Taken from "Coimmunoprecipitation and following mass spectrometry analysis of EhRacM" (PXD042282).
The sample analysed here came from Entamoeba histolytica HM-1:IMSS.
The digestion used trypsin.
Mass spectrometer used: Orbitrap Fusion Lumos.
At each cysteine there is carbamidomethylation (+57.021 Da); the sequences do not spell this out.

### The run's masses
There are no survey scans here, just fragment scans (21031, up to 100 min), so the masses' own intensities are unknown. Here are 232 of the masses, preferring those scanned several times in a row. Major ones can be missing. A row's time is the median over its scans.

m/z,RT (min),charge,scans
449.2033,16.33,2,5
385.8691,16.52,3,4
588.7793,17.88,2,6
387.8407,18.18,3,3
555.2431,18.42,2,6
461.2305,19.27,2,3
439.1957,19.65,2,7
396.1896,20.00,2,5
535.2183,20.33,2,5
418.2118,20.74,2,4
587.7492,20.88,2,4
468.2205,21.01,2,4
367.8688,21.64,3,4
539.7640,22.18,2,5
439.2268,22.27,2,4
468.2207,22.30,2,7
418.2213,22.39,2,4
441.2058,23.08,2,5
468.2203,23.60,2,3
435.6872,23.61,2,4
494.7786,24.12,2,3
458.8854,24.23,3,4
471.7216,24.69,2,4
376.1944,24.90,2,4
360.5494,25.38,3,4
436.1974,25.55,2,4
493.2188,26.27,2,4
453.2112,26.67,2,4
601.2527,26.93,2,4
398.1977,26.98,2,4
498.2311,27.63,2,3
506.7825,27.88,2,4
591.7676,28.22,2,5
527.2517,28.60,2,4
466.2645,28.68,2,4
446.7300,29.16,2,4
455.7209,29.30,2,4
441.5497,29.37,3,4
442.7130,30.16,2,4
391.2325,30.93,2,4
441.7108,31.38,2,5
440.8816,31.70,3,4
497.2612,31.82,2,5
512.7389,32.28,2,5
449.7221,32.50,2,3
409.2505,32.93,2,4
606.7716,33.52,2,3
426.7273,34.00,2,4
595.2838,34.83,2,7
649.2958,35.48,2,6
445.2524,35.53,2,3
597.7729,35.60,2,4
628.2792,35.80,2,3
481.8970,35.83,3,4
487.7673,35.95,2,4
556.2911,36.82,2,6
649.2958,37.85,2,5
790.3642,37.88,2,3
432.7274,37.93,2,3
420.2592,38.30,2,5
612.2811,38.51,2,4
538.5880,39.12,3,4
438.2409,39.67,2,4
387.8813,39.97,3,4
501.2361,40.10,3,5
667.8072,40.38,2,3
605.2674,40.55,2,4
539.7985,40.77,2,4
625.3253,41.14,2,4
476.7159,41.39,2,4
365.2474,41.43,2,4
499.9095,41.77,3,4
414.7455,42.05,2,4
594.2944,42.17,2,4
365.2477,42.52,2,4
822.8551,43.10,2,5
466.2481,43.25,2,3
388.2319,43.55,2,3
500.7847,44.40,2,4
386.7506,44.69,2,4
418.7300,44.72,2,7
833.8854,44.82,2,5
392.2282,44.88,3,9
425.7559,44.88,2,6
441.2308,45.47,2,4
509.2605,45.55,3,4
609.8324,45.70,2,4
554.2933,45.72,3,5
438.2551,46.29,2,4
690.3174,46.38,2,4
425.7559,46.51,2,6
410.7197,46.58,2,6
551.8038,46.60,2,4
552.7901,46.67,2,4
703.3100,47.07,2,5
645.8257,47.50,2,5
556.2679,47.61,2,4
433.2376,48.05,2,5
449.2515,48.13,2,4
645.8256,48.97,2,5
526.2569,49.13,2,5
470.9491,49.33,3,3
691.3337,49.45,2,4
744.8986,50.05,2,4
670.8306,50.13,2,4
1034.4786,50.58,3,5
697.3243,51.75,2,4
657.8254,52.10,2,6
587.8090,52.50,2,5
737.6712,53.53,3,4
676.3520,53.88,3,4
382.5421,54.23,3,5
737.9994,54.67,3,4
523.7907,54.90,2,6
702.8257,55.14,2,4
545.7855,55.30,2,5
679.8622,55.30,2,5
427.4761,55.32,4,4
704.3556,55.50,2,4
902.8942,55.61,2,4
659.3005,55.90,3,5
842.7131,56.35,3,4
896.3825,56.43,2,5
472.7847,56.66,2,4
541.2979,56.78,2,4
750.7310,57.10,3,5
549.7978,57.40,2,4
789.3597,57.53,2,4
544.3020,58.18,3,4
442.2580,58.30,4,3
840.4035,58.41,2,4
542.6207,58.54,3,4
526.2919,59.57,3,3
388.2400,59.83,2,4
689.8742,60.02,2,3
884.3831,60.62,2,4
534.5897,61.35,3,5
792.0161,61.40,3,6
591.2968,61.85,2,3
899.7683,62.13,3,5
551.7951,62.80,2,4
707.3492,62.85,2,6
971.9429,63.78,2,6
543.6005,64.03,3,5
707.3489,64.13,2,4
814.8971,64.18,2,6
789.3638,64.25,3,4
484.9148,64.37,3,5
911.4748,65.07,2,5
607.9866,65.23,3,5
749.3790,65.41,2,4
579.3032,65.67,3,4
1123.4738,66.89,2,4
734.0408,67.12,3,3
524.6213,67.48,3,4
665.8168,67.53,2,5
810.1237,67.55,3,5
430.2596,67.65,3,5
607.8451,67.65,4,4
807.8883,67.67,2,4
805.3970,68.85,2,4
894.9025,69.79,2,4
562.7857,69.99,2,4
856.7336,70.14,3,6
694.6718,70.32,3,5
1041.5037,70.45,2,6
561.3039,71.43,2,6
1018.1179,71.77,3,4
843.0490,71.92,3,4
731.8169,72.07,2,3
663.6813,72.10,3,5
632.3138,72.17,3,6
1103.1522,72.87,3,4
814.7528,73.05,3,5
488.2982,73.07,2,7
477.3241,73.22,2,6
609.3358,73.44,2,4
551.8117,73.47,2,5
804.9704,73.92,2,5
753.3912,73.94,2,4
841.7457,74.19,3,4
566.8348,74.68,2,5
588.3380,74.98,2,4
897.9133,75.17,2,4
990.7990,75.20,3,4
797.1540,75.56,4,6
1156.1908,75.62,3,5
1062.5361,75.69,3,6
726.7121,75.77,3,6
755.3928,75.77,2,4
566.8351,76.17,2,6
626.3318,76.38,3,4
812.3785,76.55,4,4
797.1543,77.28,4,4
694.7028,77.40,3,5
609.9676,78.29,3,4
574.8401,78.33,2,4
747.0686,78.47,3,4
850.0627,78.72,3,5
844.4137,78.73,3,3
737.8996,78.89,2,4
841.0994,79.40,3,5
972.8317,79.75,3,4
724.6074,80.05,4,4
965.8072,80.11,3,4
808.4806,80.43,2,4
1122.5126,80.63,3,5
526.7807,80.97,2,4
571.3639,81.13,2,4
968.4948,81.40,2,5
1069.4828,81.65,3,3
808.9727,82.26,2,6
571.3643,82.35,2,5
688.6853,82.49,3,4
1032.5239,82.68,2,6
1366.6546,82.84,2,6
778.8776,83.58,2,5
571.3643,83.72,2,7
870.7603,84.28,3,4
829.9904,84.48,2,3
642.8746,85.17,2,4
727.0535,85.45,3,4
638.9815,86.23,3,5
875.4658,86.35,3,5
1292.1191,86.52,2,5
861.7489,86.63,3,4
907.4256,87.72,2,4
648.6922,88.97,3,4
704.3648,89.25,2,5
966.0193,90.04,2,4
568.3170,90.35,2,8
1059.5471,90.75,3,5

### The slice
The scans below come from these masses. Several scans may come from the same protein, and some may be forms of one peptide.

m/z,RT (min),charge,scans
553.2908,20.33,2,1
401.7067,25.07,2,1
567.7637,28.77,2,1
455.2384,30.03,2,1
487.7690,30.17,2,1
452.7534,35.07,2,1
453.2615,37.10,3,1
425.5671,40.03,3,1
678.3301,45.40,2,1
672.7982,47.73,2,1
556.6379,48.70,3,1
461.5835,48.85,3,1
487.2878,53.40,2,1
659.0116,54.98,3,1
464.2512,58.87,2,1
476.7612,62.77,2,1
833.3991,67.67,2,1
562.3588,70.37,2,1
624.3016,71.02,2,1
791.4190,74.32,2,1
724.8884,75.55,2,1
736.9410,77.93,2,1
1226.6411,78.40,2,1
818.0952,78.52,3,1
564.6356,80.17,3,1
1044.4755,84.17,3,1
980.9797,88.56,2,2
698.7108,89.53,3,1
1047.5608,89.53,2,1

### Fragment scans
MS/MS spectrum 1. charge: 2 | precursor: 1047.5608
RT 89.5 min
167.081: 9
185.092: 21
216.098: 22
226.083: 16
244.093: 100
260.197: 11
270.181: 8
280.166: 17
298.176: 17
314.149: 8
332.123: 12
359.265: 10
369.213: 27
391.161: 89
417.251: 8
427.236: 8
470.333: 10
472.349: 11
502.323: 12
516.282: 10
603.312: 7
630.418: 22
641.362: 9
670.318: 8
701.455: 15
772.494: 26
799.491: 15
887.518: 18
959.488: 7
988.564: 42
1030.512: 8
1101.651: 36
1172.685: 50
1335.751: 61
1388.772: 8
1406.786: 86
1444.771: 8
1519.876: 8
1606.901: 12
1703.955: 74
Top hit: NEFPSIAYALTDAAGTLVIK
Certainty: 99%
Source protein: Elongator complex protein 2 (EHI_111020, C4M5I3)
Matched peaks:
  167.081 internal-PS-H2O
  185.092 internal-PS
  216.098 a2
  226.083 b2-H2O
  244.093 b2
  260.197 y2
  280.166 internal-PSI-H2O
  298.176 internal-PSI
  359.265 y3
  369.213 internal-PSIA
  391.161 b3
  472.349 y4
  603.312 internal-PSIAYA
  630.418 y6
  670.318 b6-H2O
  701.455 y7
  772.494 y8
  887.518 y9
  988.564 y10
  1101.651 y11
  1172.685 y12
  1335.751 y13
  1388.772 y14-H2O
  1406.786 y14
  1519.876 y15
  1606.901 y16
  1703.955 y17

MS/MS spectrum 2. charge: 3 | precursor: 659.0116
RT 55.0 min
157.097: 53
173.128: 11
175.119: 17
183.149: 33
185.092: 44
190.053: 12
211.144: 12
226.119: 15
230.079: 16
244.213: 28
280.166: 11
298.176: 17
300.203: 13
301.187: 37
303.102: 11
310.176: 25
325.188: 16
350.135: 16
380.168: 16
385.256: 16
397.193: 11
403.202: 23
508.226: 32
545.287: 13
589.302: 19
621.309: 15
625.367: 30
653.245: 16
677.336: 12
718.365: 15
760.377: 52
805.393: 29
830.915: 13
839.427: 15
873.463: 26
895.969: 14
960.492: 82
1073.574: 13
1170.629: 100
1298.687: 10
Top hit: SPIGANHQPLSLTNCPLR
Certainty: 99%
Source protein: Elongator complex protein 2 (EHI_111020, C4M5I3)
Matched peaks:
  157.097 a2
  175.119 y1
  183.149 internal-PI-CO
  185.092 b2
  211.144 internal-PI
  226.119 internal-QP
  280.166 b3-H2O
  298.176 b3
  380.168 internal-NHQ
  385.256 y3
  403.202 b8 2+
  545.287 y4
  677.336 b7
  760.377 y6
  805.393 b8
  830.915 y15-NH3 2+
  839.427 y15 2+
  873.463 y7
  895.969 y16 2+
  960.492 y8
  1073.574 y9
  1170.629 y10
  1298.687 y11

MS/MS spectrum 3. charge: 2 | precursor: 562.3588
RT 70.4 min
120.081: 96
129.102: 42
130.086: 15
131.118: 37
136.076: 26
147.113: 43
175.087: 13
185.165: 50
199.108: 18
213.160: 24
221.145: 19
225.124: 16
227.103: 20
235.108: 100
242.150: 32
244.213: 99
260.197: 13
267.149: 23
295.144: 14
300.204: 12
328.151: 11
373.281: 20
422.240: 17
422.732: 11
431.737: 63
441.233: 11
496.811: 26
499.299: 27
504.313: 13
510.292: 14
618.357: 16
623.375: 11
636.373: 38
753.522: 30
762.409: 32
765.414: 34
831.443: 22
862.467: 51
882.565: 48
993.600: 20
Top hit: IQEGPLILLK
Certainty: 99%
Source protein: WD domain containing protein (EHI_118680, C4LYL8)
Matched peaks:
  129.102 y1-H2O
  130.086 y1-NH3
  147.113 y1
  225.124 b2-NH3
  242.150 b2
  260.197 y2
  373.281 y3
  496.811 y9-H2O 2+
  753.522 y7
  882.565 y8
  993.600 y9-NH3
Probable co-eluting peptide: DFPETLFQK (2+), giving y3 422.240, y5 636.373, y6 765.414, y7 862.467

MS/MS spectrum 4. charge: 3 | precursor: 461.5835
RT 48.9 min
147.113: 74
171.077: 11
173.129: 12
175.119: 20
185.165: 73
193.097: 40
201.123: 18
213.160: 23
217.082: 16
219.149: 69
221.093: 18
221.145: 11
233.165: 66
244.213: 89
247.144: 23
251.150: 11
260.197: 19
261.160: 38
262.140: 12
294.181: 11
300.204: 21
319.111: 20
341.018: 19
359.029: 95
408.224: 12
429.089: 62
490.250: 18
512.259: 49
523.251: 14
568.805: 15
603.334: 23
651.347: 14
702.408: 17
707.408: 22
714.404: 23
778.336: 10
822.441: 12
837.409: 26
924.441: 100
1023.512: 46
Top hit: VFIVSGEKDNFK
Certainty: 99%
Source protein: Elongator complex protein 2 (EHI_111020, C4M5I3)
Matched peaks:
  147.113 y1
  219.149 a2
  247.144 b2
  294.181 y2
  408.224 y3
  512.259 y9 2+
  523.251 y4
  568.805 y10 2+
  651.347 y5
  837.409 y7
  924.441 y8
  1023.512 y9

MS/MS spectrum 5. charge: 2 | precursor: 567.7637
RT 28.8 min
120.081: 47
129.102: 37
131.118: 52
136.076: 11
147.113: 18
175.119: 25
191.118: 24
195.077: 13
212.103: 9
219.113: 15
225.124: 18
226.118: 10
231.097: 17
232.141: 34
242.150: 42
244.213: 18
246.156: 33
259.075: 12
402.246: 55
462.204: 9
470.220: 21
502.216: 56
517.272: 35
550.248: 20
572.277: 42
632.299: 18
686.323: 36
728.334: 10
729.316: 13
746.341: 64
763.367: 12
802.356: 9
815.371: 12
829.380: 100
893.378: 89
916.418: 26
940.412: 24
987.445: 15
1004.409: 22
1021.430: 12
Top hit: FATENPNDAR
Certainty: 99%
Source protein: FHA domain-containing protein (EHI_129340, C4M9W7)
Matched peaks:
  120.081 Imm-F
  175.119 y1
  191.118 a2
  219.113 b2
  246.156 y2
  572.277 y5
  686.323 y6
  815.371 y7
  916.418 y8
  987.445 y9

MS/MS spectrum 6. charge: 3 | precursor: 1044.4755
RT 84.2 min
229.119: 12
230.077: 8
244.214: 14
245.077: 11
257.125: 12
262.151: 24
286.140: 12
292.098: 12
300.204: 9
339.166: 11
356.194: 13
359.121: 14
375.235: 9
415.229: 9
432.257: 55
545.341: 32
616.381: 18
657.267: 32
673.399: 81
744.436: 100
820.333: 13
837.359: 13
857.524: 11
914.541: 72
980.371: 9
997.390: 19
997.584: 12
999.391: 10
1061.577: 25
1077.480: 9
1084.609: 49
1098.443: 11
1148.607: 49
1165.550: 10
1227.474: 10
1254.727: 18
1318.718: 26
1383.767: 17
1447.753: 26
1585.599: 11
Top hit: QQVGNM(ox)YCTENDEVEGLSM(ox)GLAGALGLSR
Certainty: 99%
Source protein: Glycerophosphoryl diester phosphodiesterase, putative (EHI_068320, C4LU25)
Matched peaks:
  229.119 internal-EV
  230.077 internal-ND
  245.077 internal-DE
  257.125 b2
  262.151 y2
  286.140 internal-VEG
  292.098 internal-SM(ox)G
  339.166 b3-NH3
  356.194 b3
  359.121 internal-END
  375.235 y3
  415.229 y4-NH3
  432.257 y4
  545.341 y5
  616.381 y6
  657.267 b6-NH3
  673.399 y7
  744.436 y8
  820.333 b7-NH3
  837.359 b7
  857.524 y9
  914.541 y10
  980.371 b8-NH3
  997.390 b8
  997.584 y11-CH4SO
  1061.577 y11
  1084.609 y12-CH4SO
  1098.443 b9
  1148.607 y12
  1227.474 b10
  1318.718 y14
  1383.767 y15-CH4SO
  1447.753 y15
  1585.599 b13

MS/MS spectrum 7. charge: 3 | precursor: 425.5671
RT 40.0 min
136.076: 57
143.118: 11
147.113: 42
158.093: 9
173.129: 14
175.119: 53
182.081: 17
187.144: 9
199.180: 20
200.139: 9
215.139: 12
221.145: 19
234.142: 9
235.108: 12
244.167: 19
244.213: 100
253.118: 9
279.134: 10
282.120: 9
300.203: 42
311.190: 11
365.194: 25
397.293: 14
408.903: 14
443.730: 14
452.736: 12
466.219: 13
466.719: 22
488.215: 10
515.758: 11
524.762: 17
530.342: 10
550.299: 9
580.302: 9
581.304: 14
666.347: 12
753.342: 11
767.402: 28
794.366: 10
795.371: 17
Top hit: ILSGHTNYLTR
Certainty: 99%
Source protein: WD domain containing protein (EHI_118680, C4LYL8)
Matched peaks:
  136.076 Imm-Y
  158.093 y1-NH3
  175.119 y1
  199.180 a2
  282.120 internal-SGH
  452.736 y7 2+
  515.758 y9-H2O 2+
  524.762 y9 2+
  581.304 y10 2+
  767.402 y6

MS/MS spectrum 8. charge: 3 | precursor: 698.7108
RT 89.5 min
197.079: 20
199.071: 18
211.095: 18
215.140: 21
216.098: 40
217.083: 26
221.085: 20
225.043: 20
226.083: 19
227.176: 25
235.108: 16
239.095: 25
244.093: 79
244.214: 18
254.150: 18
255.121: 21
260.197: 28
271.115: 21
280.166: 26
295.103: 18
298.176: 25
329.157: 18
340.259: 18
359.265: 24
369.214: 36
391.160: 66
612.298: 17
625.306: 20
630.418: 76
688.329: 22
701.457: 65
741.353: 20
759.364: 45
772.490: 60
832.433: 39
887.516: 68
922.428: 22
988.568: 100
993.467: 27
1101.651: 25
The same neutral mass as scan 1, at another charge and at about the same time. Shared peaks include that scan's y2, y3, y6, y7, y8, y9, y10 and y11.
Top hit: NEFPSIAYALTDAAGTLVIK
Certainty: 99%
Source protein: Elongator complex protein 2 (EHI_111020, C4M5I3)
Matched peaks:
  199.071 internal-TD-H2O
  215.140 internal-LT
  216.098 a2
  217.083 internal-TD
  226.083 b2-H2O
  235.108 internal-AY
  244.093 b2
  260.197 y2
  280.166 internal-PSI-H2O
  298.176 internal-PSI
  359.265 y3
  369.214 internal-PSIA
  391.160 b3
  630.418 y6
  688.329 b6
  701.457 y7
  741.353 b7-H2O
  759.364 b7
  772.490 y8
  887.516 y9
  922.428 b8
  988.568 y10
  993.467 b9
  1101.651 y11

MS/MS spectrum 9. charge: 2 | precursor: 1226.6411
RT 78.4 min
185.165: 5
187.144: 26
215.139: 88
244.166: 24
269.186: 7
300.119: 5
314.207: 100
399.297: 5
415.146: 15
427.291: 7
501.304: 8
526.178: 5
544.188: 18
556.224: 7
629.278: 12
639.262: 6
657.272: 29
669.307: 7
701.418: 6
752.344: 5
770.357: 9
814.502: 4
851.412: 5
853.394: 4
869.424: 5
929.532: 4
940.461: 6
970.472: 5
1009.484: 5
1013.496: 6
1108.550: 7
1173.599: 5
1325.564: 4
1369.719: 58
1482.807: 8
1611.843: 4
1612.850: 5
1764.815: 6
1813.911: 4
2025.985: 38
Top hit: TLVIPDSDELPVEDDITVASVPK
Certainty: 99%
Source protein: Elongator complex protein 2 (EHI_111020, C4M5I3)
Matched peaks:
  187.144 a2
  215.139 b2
  244.166 y2
  300.119 internal-PDS
  314.207 b3
  399.297 a4
  415.146 internal-PDSD
  427.291 b4
  501.304 y5
  544.188 internal-PDSDE
  556.224 internal-PVEDD
  657.272 internal-PDSDEL
  669.307 internal-PVEDDI
  701.418 y7
  814.502 y8
  929.532 y9
  970.472 b9
  1013.496 y19 2+
  1173.599 y11
  1369.719 y13
  1482.807 y14
  1611.843 y15
  1612.850 y15 iso1
  1813.911 y17
  2025.985 y19

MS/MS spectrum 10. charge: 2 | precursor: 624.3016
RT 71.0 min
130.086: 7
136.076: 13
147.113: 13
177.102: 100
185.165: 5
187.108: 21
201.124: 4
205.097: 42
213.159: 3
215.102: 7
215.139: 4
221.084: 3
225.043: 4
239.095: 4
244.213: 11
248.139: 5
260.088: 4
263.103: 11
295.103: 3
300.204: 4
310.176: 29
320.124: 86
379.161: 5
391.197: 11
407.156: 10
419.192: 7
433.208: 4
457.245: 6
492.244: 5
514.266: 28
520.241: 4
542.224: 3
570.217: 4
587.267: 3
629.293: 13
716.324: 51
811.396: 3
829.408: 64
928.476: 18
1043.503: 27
Top hit: GFDVLSDGFYK
Certainty: 99%
Source protein: Glycerophosphoryl diester phosphodiesterase, putative (EHI_068320, C4LU25)
Matched peaks:
  130.086 y1-NH3
  136.076 Imm-Y
  147.113 y1
  177.102 a2
  185.165 internal-VL-CO
  187.108 internal-DV-CO
  201.124 internal-LS
  205.097 b2
  213.159 internal-VL
  215.102 internal-DV
  260.088 internal-SDG
  263.103 internal-FD
  310.176 y2
  320.124 b3
  391.197 a4
  407.156 internal-SDGF
  419.192 b4
  457.245 y3
  514.266 y4
  629.293 y5
  716.324 y6
  811.396 y7-H2O
  829.408 y7
  928.476 y8
  1043.503 y9

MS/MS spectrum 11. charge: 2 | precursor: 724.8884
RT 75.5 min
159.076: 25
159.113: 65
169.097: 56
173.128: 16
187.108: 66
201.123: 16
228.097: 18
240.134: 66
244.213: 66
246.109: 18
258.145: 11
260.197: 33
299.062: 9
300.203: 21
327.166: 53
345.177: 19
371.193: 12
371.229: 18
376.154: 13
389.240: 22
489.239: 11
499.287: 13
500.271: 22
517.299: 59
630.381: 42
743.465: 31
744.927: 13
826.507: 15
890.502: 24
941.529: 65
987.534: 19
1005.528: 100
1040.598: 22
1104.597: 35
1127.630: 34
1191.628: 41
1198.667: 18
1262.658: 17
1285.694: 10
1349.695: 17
Top hit: VSASVDM(ox)LIQELK
Certainty: 99%
Source protein: Glycerophosphoryl diester phosphodiesterase, putative (EHI_068320, C4LU25)
Matched peaks:
  159.076 internal-SA
  159.113 a2
  169.097 b2-H2O
  187.108 b2
  228.097 internal-SAS-H2O
  240.134 b3-H2O
  246.109 internal-SAS
  258.145 b3
  260.197 y2
  327.166 b4-H2O
  345.177 b4
  371.193 internal-IQE
  371.229 y3-H2O
  376.154 internal-DM(ox)L
  389.240 y3
  489.239 internal-DM(ox)LI
  499.287 y4-H2O
  500.271 y4-NH3
  517.299 y4
  630.381 y5
  743.465 y6
  826.507 y7-CH4SO
  890.502 y7
  941.529 y8-CH4SO
  1005.528 y8
  1040.598 y9-CH4SO
  1104.597 y9
  1127.630 y10-CH4SO
  1191.628 y10
  1198.667 y11-CH4SO
  1262.658 y11
  1285.694 y12-CH4SO
  1349.695 y12

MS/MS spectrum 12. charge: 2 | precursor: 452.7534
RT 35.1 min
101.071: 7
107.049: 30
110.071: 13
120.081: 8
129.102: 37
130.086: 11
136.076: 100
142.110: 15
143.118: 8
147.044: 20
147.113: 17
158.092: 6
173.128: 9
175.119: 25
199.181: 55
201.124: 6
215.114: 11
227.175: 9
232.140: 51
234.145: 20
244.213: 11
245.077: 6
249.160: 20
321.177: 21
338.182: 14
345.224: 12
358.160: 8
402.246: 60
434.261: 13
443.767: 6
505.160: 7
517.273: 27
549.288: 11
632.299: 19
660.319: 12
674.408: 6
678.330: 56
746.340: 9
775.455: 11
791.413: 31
Top hit: IIEDISSK
Certainty: 99%
Source protein: Elongator complex protein 2 (EHI_111020, C4M5I3)
Matched peaks:
  129.102 y1-H2O
  130.086 y1-NH3
  147.113 y1
  199.181 a2
  227.175 b2
  234.145 y2
  321.177 y3
  358.160 internal-IED
  434.261 y4
  549.288 y5
  660.319 y6-H2O
  678.330 y6
  791.413 y7

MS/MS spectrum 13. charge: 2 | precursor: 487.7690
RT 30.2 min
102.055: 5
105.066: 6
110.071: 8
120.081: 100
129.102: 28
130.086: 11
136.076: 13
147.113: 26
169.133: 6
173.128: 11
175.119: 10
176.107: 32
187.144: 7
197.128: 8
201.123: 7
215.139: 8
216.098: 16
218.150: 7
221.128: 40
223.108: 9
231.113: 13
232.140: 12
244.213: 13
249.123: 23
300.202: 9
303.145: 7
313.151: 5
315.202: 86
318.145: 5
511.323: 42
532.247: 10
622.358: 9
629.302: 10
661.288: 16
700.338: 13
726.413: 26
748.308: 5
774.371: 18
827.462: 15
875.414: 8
Top hit: FTSQPVPAK
Certainty: 99%
Source protein: Elongator complex protein 2 (EHI_111020, C4M5I3)
Matched peaks:
  120.081 Imm-F
  129.102 y1-H2O
  130.086 y1-NH3
  147.113 y1
  169.133 internal-PV-CO
  197.128 internal-PV
  201.123 y2-NH3
  216.098 internal-SQ
  218.150 y2
  221.128 a2
  231.113 b2-H2O
  249.123 b2
  313.151 internal-SQP
  315.202 y3
  318.145 b3-H2O
  511.323 y5
  622.358 y6-NH3
  726.413 y7
  827.462 y8

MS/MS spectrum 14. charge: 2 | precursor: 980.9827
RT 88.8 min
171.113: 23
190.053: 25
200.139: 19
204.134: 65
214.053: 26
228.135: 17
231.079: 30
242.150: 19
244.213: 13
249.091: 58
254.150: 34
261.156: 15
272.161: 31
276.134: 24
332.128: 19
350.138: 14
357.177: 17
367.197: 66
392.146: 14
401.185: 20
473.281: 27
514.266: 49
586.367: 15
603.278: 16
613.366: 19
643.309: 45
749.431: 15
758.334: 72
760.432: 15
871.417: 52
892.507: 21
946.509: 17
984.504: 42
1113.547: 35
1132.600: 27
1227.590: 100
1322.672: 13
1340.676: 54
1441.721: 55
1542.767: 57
Top hit: GITM(ox)TTLNELLDEFYGK
Certainty: 99%
Source protein: Glycerophosphoryl diester phosphodiesterase, putative (EHI_068320, C4LU25)
Matched peaks:
  171.113 b2
  200.139 internal-LN-CO
  204.134 y2
  228.135 internal-LN
  231.079 internal-TM(ox)-H2O
  249.091 internal-TM(ox)
  254.150 b3-H2O
  272.161 b3
  332.128 internal-TM(ox)T-H2O
  350.138 internal-TM(ox)T
  357.177 internal-LNE
  367.197 y3
  392.146 internal-DEF
  401.185 b4-H2O
  514.266 y4
  603.278 b6-H2O
  643.309 y5
  758.334 y6
  871.417 y7
  984.504 y8
  1113.547 y9
  1227.590 y10
  1322.672 y11-H2O
  1340.676 y11
  1441.721 y12
  1542.767 y13

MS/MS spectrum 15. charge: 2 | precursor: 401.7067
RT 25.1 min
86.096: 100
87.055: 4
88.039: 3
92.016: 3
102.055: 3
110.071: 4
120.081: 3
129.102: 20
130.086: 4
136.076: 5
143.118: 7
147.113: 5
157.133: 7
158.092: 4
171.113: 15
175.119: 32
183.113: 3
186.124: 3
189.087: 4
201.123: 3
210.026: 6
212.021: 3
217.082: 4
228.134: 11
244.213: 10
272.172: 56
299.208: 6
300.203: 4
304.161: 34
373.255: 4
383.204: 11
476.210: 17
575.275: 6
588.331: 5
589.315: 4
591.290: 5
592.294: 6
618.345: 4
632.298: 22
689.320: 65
Top hit: LGGVGDER
Certainty: 99%
Source protein: Elongator complex protein 2 (EHI_111020, C4M5I3)
Matched peaks:
  86.096 Imm-L/I
  88.039 Imm-D
  102.055 Imm-E
  143.118 a2
  158.092 y1-NH3
  171.113 b2
  175.119 y1
  228.134 b3
  304.161 y2
  476.210 y4
  575.275 y5
  632.298 y6
  689.320 y7

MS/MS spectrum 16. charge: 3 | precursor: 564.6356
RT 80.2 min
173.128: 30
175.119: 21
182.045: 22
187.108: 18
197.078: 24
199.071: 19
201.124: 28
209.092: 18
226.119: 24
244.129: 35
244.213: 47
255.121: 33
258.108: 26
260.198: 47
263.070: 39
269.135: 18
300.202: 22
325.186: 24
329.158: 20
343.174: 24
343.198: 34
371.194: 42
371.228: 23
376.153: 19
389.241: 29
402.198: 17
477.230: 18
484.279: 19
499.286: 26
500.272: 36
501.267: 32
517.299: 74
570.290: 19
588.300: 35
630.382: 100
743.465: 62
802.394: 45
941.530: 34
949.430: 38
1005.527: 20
Relative to scan 11, the neutral mass is about 243.12 Da heavier. Shared peaks include scan 11's y2, y3, y4, y5, y6 and y8. Moved by the same mass: scan 11's b3 to 501.267 (b5 here), b4 to 588.300 (b6 here).
Top hit: DKVSASVDM(ox)LIQELK
Certainty: 99%
Source protein: Glycerophosphoryl diester phosphodiesterase, putative (EHI_068320, C4LU25)
Matched peaks:
  187.108 internal-VS
  226.119 b2-H2O
  244.129 b2
  258.108 internal-QE
  260.198 y2
  263.070 internal-DM(ox)
  325.186 b3-H2O
  343.198 b3
  371.194 internal-IQE
  371.228 y3-H2O
  376.153 internal-DM(ox)L
  389.241 y3
  484.279 internal-LIQE
  499.286 y4-H2O
  500.272 y4-NH3
  501.267 b5
  517.299 y4
  570.290 b6-H2O
  588.300 b6
  630.382 y5
  743.465 y6
  802.394 b8
  941.530 y8-CH4SO
  949.430 b9
  1005.527 y8

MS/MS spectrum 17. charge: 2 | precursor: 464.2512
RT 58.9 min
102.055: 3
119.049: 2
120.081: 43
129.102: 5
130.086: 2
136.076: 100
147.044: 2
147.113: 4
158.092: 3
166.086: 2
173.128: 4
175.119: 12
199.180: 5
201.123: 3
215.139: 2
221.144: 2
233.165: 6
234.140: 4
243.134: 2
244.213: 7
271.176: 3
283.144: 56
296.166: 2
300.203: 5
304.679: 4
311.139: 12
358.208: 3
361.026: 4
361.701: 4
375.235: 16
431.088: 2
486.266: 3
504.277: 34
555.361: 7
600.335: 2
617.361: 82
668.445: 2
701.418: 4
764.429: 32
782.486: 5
Top hit: YFIESLR
Certainty: 99%
Source protein: Elongator complex protein 2 (EHI_111020, C4M5I3)
Matched peaks:
  102.055 Imm-E
  120.081 Imm-F
  136.076 Imm-Y
  158.092 y1-NH3
  173.128 internal-SL-CO
  175.119 y1
  201.123 internal-SL
  215.139 internal-IE-CO
  243.134 internal-IE
  271.176 y2-NH3
  283.144 a2
  311.139 b2
  358.208 y3-NH3
  375.235 y3
  486.266 y4-H2O
  504.277 y4
  600.335 y5-NH3
  617.361 y5
  764.429 y6

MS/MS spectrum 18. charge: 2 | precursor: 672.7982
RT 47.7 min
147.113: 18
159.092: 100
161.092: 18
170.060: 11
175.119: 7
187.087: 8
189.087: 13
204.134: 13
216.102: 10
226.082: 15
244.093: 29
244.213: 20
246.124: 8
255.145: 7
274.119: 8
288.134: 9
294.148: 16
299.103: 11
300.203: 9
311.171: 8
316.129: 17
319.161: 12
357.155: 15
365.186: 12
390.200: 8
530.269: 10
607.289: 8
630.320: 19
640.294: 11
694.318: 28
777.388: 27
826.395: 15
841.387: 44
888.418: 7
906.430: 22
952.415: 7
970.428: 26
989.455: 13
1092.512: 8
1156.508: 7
Top hit: TSWEFSNQAM(ox)K
Certainty: 99%
Source protein: Glycerophosphoryl diester phosphodiesterase, putative (EHI_068320, C4LU25)
Matched peaks:
  147.113 y1
  159.092 Imm-W
  161.092 a2
  189.087 b2
  246.124 internal-SW-CO
  274.119 internal-SW
  288.134 internal-WE-CO
  294.148 y2
  316.129 internal-WE
  357.155 b3-H2O
  365.186 y3
  607.289 y5
  630.320 y6-CH4SO
  694.318 y6
  777.388 y7-CH4SO
  841.387 y7
  906.430 y8-CH4SO
  952.415 y8-H2O
  970.428 y8
  1092.512 y9-CH4SO
  1156.508 y9

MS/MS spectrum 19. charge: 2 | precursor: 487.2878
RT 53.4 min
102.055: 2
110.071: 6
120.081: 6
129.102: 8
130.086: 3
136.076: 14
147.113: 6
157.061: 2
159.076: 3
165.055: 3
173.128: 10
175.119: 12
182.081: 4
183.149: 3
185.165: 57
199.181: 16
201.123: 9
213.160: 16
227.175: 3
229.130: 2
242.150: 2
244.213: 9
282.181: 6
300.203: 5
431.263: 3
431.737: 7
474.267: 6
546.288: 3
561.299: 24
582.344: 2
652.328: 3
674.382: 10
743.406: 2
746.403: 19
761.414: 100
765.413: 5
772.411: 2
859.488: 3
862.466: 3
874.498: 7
Top hit: VISISGIER
Certainty: 99%
Source protein: Elongator complex protein 2 (EHI_111020, C4M5I3)
Matched peaks:
  102.055 Imm-E
  173.128 internal-IS-CO
  175.119 y1
  185.165 a2
  201.123 internal-IS
  213.160 b2
  282.181 b3-H2O
  474.267 y4
  561.299 y5
  674.382 y6
  743.406 y7-H2O
  761.414 y7
  874.498 y8

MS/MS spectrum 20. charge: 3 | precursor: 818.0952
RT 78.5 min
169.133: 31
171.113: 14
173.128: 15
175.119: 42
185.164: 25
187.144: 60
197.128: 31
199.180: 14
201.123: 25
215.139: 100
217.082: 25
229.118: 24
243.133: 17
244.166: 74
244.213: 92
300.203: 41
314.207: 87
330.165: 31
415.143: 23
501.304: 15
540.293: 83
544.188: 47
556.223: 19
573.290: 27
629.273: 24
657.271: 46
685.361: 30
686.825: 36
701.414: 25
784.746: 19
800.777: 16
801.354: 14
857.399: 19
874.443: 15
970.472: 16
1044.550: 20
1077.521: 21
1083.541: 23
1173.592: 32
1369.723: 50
Same neutral mass as scan 9, in a different charge state and at about the same time. Shared peaks include that scan's b2, b3, b9, y2, y5, y7, y11 and y13.
Top hit: TLVIPDSDELPVEDDITVASVPK
Certainty: 90%
Source protein: Elongator complex protein 2 (EHI_111020, C4M5I3)
Matched peaks:
  171.113 internal-VA
  173.128 internal-TV-CO
  187.144 a2
  197.128 b2-H2O
  201.123 internal-TV
  215.139 b2
  229.118 internal-VE
  243.133 internal-EL
  244.166 y2
  314.207 b3
  330.165 internal-DIT
  415.143 internal-PDSD
  501.304 y5
  544.188 internal-PDSDE
  556.223 internal-PVEDD
  657.271 internal-PDSDEL
  685.361 y13 2+
  701.414 y7
  970.472 b9
  1044.550 y10
  1083.541 b10
  1173.592 y11
  1369.723 y13

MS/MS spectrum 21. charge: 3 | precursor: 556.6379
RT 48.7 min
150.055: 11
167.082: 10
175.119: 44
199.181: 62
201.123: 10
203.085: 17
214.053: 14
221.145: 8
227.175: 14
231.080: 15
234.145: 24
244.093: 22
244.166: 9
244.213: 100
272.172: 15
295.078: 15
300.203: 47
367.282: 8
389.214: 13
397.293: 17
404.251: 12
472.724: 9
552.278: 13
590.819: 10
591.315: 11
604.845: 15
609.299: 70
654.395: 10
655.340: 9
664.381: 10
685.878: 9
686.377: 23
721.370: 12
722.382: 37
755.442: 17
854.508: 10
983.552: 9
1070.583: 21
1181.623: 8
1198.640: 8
Top hit: LLDQQSEVTHIAVSK
Certainty: 99%
Source protein: Elongator complex protein 2 (EHI_111020, C4M5I3)
Matched peaks:
  199.181 a2
  227.175 b2
  234.145 y2
  404.251 y4
  590.819 y11-H2O 2+
  591.315 y11-NH3 2+
  654.395 y6
  655.340 y12-NH3 2+
  721.370 y13 2+
  755.442 y7
  854.508 y8
  983.552 y9
  1070.583 y10
  1181.623 y11-NH3
  1198.640 y11

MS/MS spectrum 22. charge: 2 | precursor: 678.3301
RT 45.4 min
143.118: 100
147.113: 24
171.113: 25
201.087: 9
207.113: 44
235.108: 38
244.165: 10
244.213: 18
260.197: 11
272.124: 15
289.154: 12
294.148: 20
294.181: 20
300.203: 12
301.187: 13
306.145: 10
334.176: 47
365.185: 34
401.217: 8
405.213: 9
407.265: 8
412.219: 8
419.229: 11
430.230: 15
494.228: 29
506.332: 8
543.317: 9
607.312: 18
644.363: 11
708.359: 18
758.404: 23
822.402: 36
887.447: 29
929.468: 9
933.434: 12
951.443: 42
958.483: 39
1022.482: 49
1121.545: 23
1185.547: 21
Top hit: GIYAENTLEAM(ox)K
Certainty: 99%
Source protein: Glycerophosphoryl diester phosphodiesterase, putative (EHI_068320, C4LU25)
Matched peaks:
  143.118 a2
  147.113 y1
  171.113 b2
  201.087 internal-AE
  207.113 internal-YA-CO
  235.108 internal-YA
  294.148 y2
  301.187 y3-CH4SO
  334.176 b3
  365.185 y3
  405.213 b4
  430.230 y4-CH4SO
  494.228 y4
  543.317 y5-CH4SO
  607.312 y5
  644.363 y6-CH4SO
  708.359 y6
  758.404 y7-CH4SO
  822.402 y7
  887.447 y8-CH4SO
  933.434 y8-H2O
  951.443 y8
  958.483 y9-CH4SO
  1022.482 y9
  1121.545 y10-CH4SO
  1185.547 y10

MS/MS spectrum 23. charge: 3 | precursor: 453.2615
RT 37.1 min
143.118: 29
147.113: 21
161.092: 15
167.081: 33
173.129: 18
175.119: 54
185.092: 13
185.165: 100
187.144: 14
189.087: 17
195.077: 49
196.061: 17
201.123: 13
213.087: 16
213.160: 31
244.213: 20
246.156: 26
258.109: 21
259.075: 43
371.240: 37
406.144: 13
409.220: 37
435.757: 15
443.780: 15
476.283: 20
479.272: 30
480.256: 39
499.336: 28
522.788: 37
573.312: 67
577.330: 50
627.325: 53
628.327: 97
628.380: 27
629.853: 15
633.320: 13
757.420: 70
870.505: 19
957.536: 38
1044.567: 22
Top hit: VLTSSIEEKPVR
Certainty: 99%
Source protein: Elongator complex protein 2 (EHI_111020, C4M5I3)
Matched peaks:
  161.092 internal-TS-CO
  173.129 internal-SI-CO
  175.119 y1
  185.165 a2
  189.087 internal-TS
  201.123 internal-SI
  213.160 b2
  371.240 y3
  435.757 y7 2+
  479.272 y8 2+
  499.336 y4
  522.788 y9 2+
  573.312 y10 2+
  628.380 y5
  629.853 y11 2+
  757.420 y6
  870.505 y7
  957.536 y8
  1044.567 y9

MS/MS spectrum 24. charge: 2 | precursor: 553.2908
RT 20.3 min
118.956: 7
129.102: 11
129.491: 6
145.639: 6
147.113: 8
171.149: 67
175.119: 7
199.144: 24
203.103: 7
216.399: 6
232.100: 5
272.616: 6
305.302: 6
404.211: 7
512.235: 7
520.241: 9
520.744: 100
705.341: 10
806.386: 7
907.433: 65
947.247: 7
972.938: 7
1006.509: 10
Top hit: VVTTTEAQEK
Certainty: 99%
Source protein: Rab family GTPase (EHI_038680, A0A8U0WPK7)
Matched peaks:
  129.102 y1-H2O
  147.113 y1
  171.149 a2
  199.144 b2
  203.103 internal-TT
  404.211 y3
  705.341 y6
  806.386 y7
  907.433 y8
  1006.509 y9

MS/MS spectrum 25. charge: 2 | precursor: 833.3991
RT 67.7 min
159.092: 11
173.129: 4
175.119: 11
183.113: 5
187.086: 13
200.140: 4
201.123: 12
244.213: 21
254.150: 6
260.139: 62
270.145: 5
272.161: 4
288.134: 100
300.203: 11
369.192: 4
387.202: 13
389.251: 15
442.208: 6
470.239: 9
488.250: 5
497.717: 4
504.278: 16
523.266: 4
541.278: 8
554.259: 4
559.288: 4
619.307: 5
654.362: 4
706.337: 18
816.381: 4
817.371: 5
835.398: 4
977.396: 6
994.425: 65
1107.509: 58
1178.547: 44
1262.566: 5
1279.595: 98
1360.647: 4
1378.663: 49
Top hit: TWVTALCQSDDLTR
Certainty: 99%
Source protein: Elongator complex protein 2 (EHI_111020, C4M5I3)
Matched peaks:
  159.092 Imm-W
  173.129 internal-VT-CO
  175.119 y1
  183.113 internal-VT-H2O
  201.123 internal-VT
  254.150 internal-VTA-H2O
  260.139 a2
  272.161 internal-VTA
  288.134 b2
  369.192 b3-H2O
  387.202 b3
  389.251 y3
  470.239 b4-H2O
  488.250 b4
  497.717 y8 2+
  504.278 y4
  541.278 b5-H2O
  554.259 y9 2+
  559.288 b5
  619.307 y5
  654.362 b6-H2O
  706.337 y6
  816.381 y7-H2O
  817.371 y7-NH3
  977.396 y8-NH3
  994.425 y8
  1107.509 y9
  1178.547 y10
  1262.566 y11-NH3
  1279.595 y11
  1360.647 y12-H2O
  1378.663 y12

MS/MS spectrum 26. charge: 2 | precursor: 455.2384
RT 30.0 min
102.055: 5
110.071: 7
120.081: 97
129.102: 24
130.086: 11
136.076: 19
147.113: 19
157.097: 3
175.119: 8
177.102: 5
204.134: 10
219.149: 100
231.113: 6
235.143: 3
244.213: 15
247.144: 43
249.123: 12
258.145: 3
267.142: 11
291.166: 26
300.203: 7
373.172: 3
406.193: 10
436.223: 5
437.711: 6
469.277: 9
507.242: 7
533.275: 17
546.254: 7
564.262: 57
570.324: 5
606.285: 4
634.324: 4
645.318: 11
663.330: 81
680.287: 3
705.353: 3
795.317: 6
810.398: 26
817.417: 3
Top hit: VFVGTDSGK
Certainty: 99%
Source protein: Elongator complex protein 2 (EHI_111020, C4M5I3)
Matched peaks:
  120.081 Imm-F
  129.102 y1-H2O
  130.086 y1-NH3
  147.113 y1
  157.097 internal-VG
  204.134 y2
  219.149 a2
  247.144 b2
  258.145 internal-VGT
  291.166 y3
  373.172 internal-VGTD
  406.193 y4
  507.242 y5
  546.254 y6-H2O
  564.262 y6
  645.318 y7-H2O
  663.330 y7
  810.398 y8

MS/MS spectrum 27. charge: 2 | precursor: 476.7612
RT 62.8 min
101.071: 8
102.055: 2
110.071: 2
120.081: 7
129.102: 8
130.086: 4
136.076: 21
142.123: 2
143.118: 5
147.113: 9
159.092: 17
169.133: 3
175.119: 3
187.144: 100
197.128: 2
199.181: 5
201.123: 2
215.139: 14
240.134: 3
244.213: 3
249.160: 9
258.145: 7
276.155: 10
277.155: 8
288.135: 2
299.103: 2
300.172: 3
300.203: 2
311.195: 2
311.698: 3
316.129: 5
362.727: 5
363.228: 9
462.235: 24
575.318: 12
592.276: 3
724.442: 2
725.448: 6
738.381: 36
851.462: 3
Top hit: TLYLWEK
Certainty: 99%
Source protein: Elongator complex protein 2 (EHI_111020, C4M5I3)
Matched peaks:
  102.055 Imm-E
  129.102 y1-H2O
  130.086 y1-NH3
  136.076 Imm-Y
  147.113 y1
  159.092 Imm-W
  187.144 a2
  197.128 b2-H2O
  215.139 b2
  249.160 internal-LY-CO
  258.145 y2-H2O
  276.155 y2
  277.155 internal-LY
  288.135 internal-WE-CO
  300.172 internal-LW
  316.129 internal-WE
  462.235 y3
  575.318 y4
  592.276 internal-YLWE
  738.381 y5
  851.462 y6

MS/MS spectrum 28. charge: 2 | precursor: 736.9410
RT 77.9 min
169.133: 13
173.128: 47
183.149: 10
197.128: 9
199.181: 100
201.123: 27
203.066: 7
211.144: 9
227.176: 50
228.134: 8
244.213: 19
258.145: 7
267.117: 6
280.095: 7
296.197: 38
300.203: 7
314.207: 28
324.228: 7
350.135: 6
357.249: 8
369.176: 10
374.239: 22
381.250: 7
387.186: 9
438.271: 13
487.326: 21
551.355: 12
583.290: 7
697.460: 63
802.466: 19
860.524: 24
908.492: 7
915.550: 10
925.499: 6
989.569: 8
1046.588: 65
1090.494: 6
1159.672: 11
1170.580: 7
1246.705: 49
Top hit: IISIGEYPIINIK
Certainty: 99%
Source protein: Elongator complex protein 2 (EHI_111020, C4M5I3)
Matched peaks:
  173.128 internal-IS-CO
  183.149 internal-PI-CO
  199.181 a2
  201.123 internal-IS
  211.144 internal-PI
  227.176 b2
  228.134 internal-IN
  258.145 internal-SIG
  296.197 b3-H2O
  314.207 b3
  324.228 internal-PII
  350.135 internal-GEY
  374.239 y3
  387.186 internal-SIGE
  438.271 internal-PIIN
  487.326 y4
  551.355 internal-PIINI
  697.460 y6
  860.524 y7
  989.569 y8
  1046.588 y9
  1159.672 y10
  1246.705 y11

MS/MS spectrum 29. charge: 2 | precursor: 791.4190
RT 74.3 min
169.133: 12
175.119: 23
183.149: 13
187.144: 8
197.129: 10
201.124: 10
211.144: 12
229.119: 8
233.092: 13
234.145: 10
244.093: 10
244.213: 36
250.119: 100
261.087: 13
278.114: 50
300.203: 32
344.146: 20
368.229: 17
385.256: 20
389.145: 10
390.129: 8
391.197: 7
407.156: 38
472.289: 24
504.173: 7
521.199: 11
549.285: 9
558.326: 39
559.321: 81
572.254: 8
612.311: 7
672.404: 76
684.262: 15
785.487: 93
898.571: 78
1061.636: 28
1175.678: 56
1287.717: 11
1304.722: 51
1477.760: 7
Top hit: NYENYLLISSPLR
Certainty: 99%
Source protein: Elongator complex protein 2 (EHI_111020, C4M5I3)
Matched peaks:
  175.119 y1
  183.149 internal-PL-CO
  201.124 internal-IS
  211.144 internal-PL
  244.093 internal-EN
  250.119 a2
  261.087 b2-NH3
  278.114 b2
  368.229 y3-NH3
  385.256 y3
  389.145 b3-H2O
  390.129 b3-NH3
  391.197 internal-NYL
  407.156 b3
  472.289 y4
  504.173 b4-NH3
  521.199 b4
  559.321 y5
  672.404 y6
  684.262 b5
  785.487 y7
  898.571 y8
  1061.636 y9
  1175.678 y10
  1304.722 y11

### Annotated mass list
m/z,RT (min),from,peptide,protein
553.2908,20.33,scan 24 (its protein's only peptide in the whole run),VVTTTEAQEK,Rab family GTPase (A0A8U0WPK7) (rests on one peptide)
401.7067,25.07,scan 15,LGGVGDER,Elongator complex protein 2 (C4M5I3)
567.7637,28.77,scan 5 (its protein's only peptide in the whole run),FATENPNDAR,FHA domain-containing protein (C4M9W7) (rests on one peptide)
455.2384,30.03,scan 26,VFVGTDSGK,Elongator complex protein 2 (C4M5I3)
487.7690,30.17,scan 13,FTSQPVPAK,Elongator complex protein 2 (C4M5I3)
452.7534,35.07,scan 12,IIEDISSK,Elongator complex protein 2 (C4M5I3)
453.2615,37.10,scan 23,VLTSSIEEKPVR,Elongator complex protein 2 (C4M5I3)
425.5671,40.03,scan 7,ILSGHTNYLTR,WD domain containing protein (C4LYL8)
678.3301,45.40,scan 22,GIYAENTLEAM(ox)K,"Glycerophosphoryl diester phosphodiesterase, putative (C4LU25)"
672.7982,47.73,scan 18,TSWEFSNQAM(ox)K,"Glycerophosphoryl diester phosphodiesterase, putative (C4LU25)"
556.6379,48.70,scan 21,LLDQQSEVTHIAVSK,Elongator complex protein 2 (C4M5I3)
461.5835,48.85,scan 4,VFIVSGEKDNFK,Elongator complex protein 2 (C4M5I3)
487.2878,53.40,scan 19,VISISGIER,Elongator complex protein 2 (C4M5I3)
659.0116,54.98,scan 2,SPIGANHQPLSLTNCPLR,Elongator complex protein 2 (C4M5I3)
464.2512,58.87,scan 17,YFIESLR,Elongator complex protein 2 (C4M5I3)
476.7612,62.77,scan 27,TLYLWEK,Elongator complex protein 2 (C4M5I3)
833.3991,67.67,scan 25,TWVTALCQSDDLTR,Elongator complex protein 2 (C4M5I3)
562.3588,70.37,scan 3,IQEGPLILLK,WD domain containing protein (C4LYL8)
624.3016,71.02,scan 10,GFDVLSDGFYK,"Glycerophosphoryl diester phosphodiesterase, putative (C4LU25)"
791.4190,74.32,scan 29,NYENYLLISSPLR,Elongator complex protein 2 (C4M5I3)
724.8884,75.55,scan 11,VSASVDM(ox)LIQELK,"Glycerophosphoryl diester phosphodiesterase, putative (C4LU25)"
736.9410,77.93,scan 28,IISIGEYPIINIK,Elongator complex protein 2 (C4M5I3)
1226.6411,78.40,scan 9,TLVIPDSDELPVEDDITVASVPK,Elongator complex protein 2 (C4M5I3)
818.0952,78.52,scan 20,TLVIPDSDELPVEDDITVASVPK,Elongator complex protein 2 (C4M5I3)
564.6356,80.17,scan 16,DKVSASVDM(ox)LIQELK,"Glycerophosphoryl diester phosphodiesterase, putative (C4LU25)"
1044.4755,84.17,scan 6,QQVGNM(ox)YCTENDEVEGLSM(ox)GLAGALGLSR,"Glycerophosphoryl diester phosphodiesterase, putative (C4LU25)"
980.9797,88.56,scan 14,GITM(ox)TTLNELLDEFYGK,"Glycerophosphoryl diester phosphodiesterase, putative (C4LU25)"
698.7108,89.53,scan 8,NEFPSIAYALTDAAGTLVIK,Elongator complex protein 2 (C4M5I3)
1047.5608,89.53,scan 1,NEFPSIAYALTDAAGTLVIK,Elongator complex protein 2 (C4M5I3)

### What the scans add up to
- Scans 1, 2, 4, 8, 9, 12, 13, 15, 17, 19, 20, 21, 23, 25, 26, 27, 28 and 29: 16 peptides of Elongator complex protein 2 (EHI_111020, C4M5I3). These scans cover residues 85-110, 120-127, 141-160, 173-195, 252-259, 374-385, 392-398, 416-433, 456-478, 501-515, 532-547, 586-597 and 694-702 of its 722 residues.
- Scans 3 and 7: 2 peptides of WD domain containing protein (EHI_118680, C4LYL8). These scans cover residues 330-339 and 592-602 of its 985 residues.
- Scans 6, 10, 11, 14, 16, 18 and 22: 7 peptides of Glycerophosphoryl diester phosphodiesterase, putative (EHI_068320, C4LU25). These scans cover residues 55-66, 137-153, 163-177, 201-229, 251-261 and 331-341 of its 396 residues.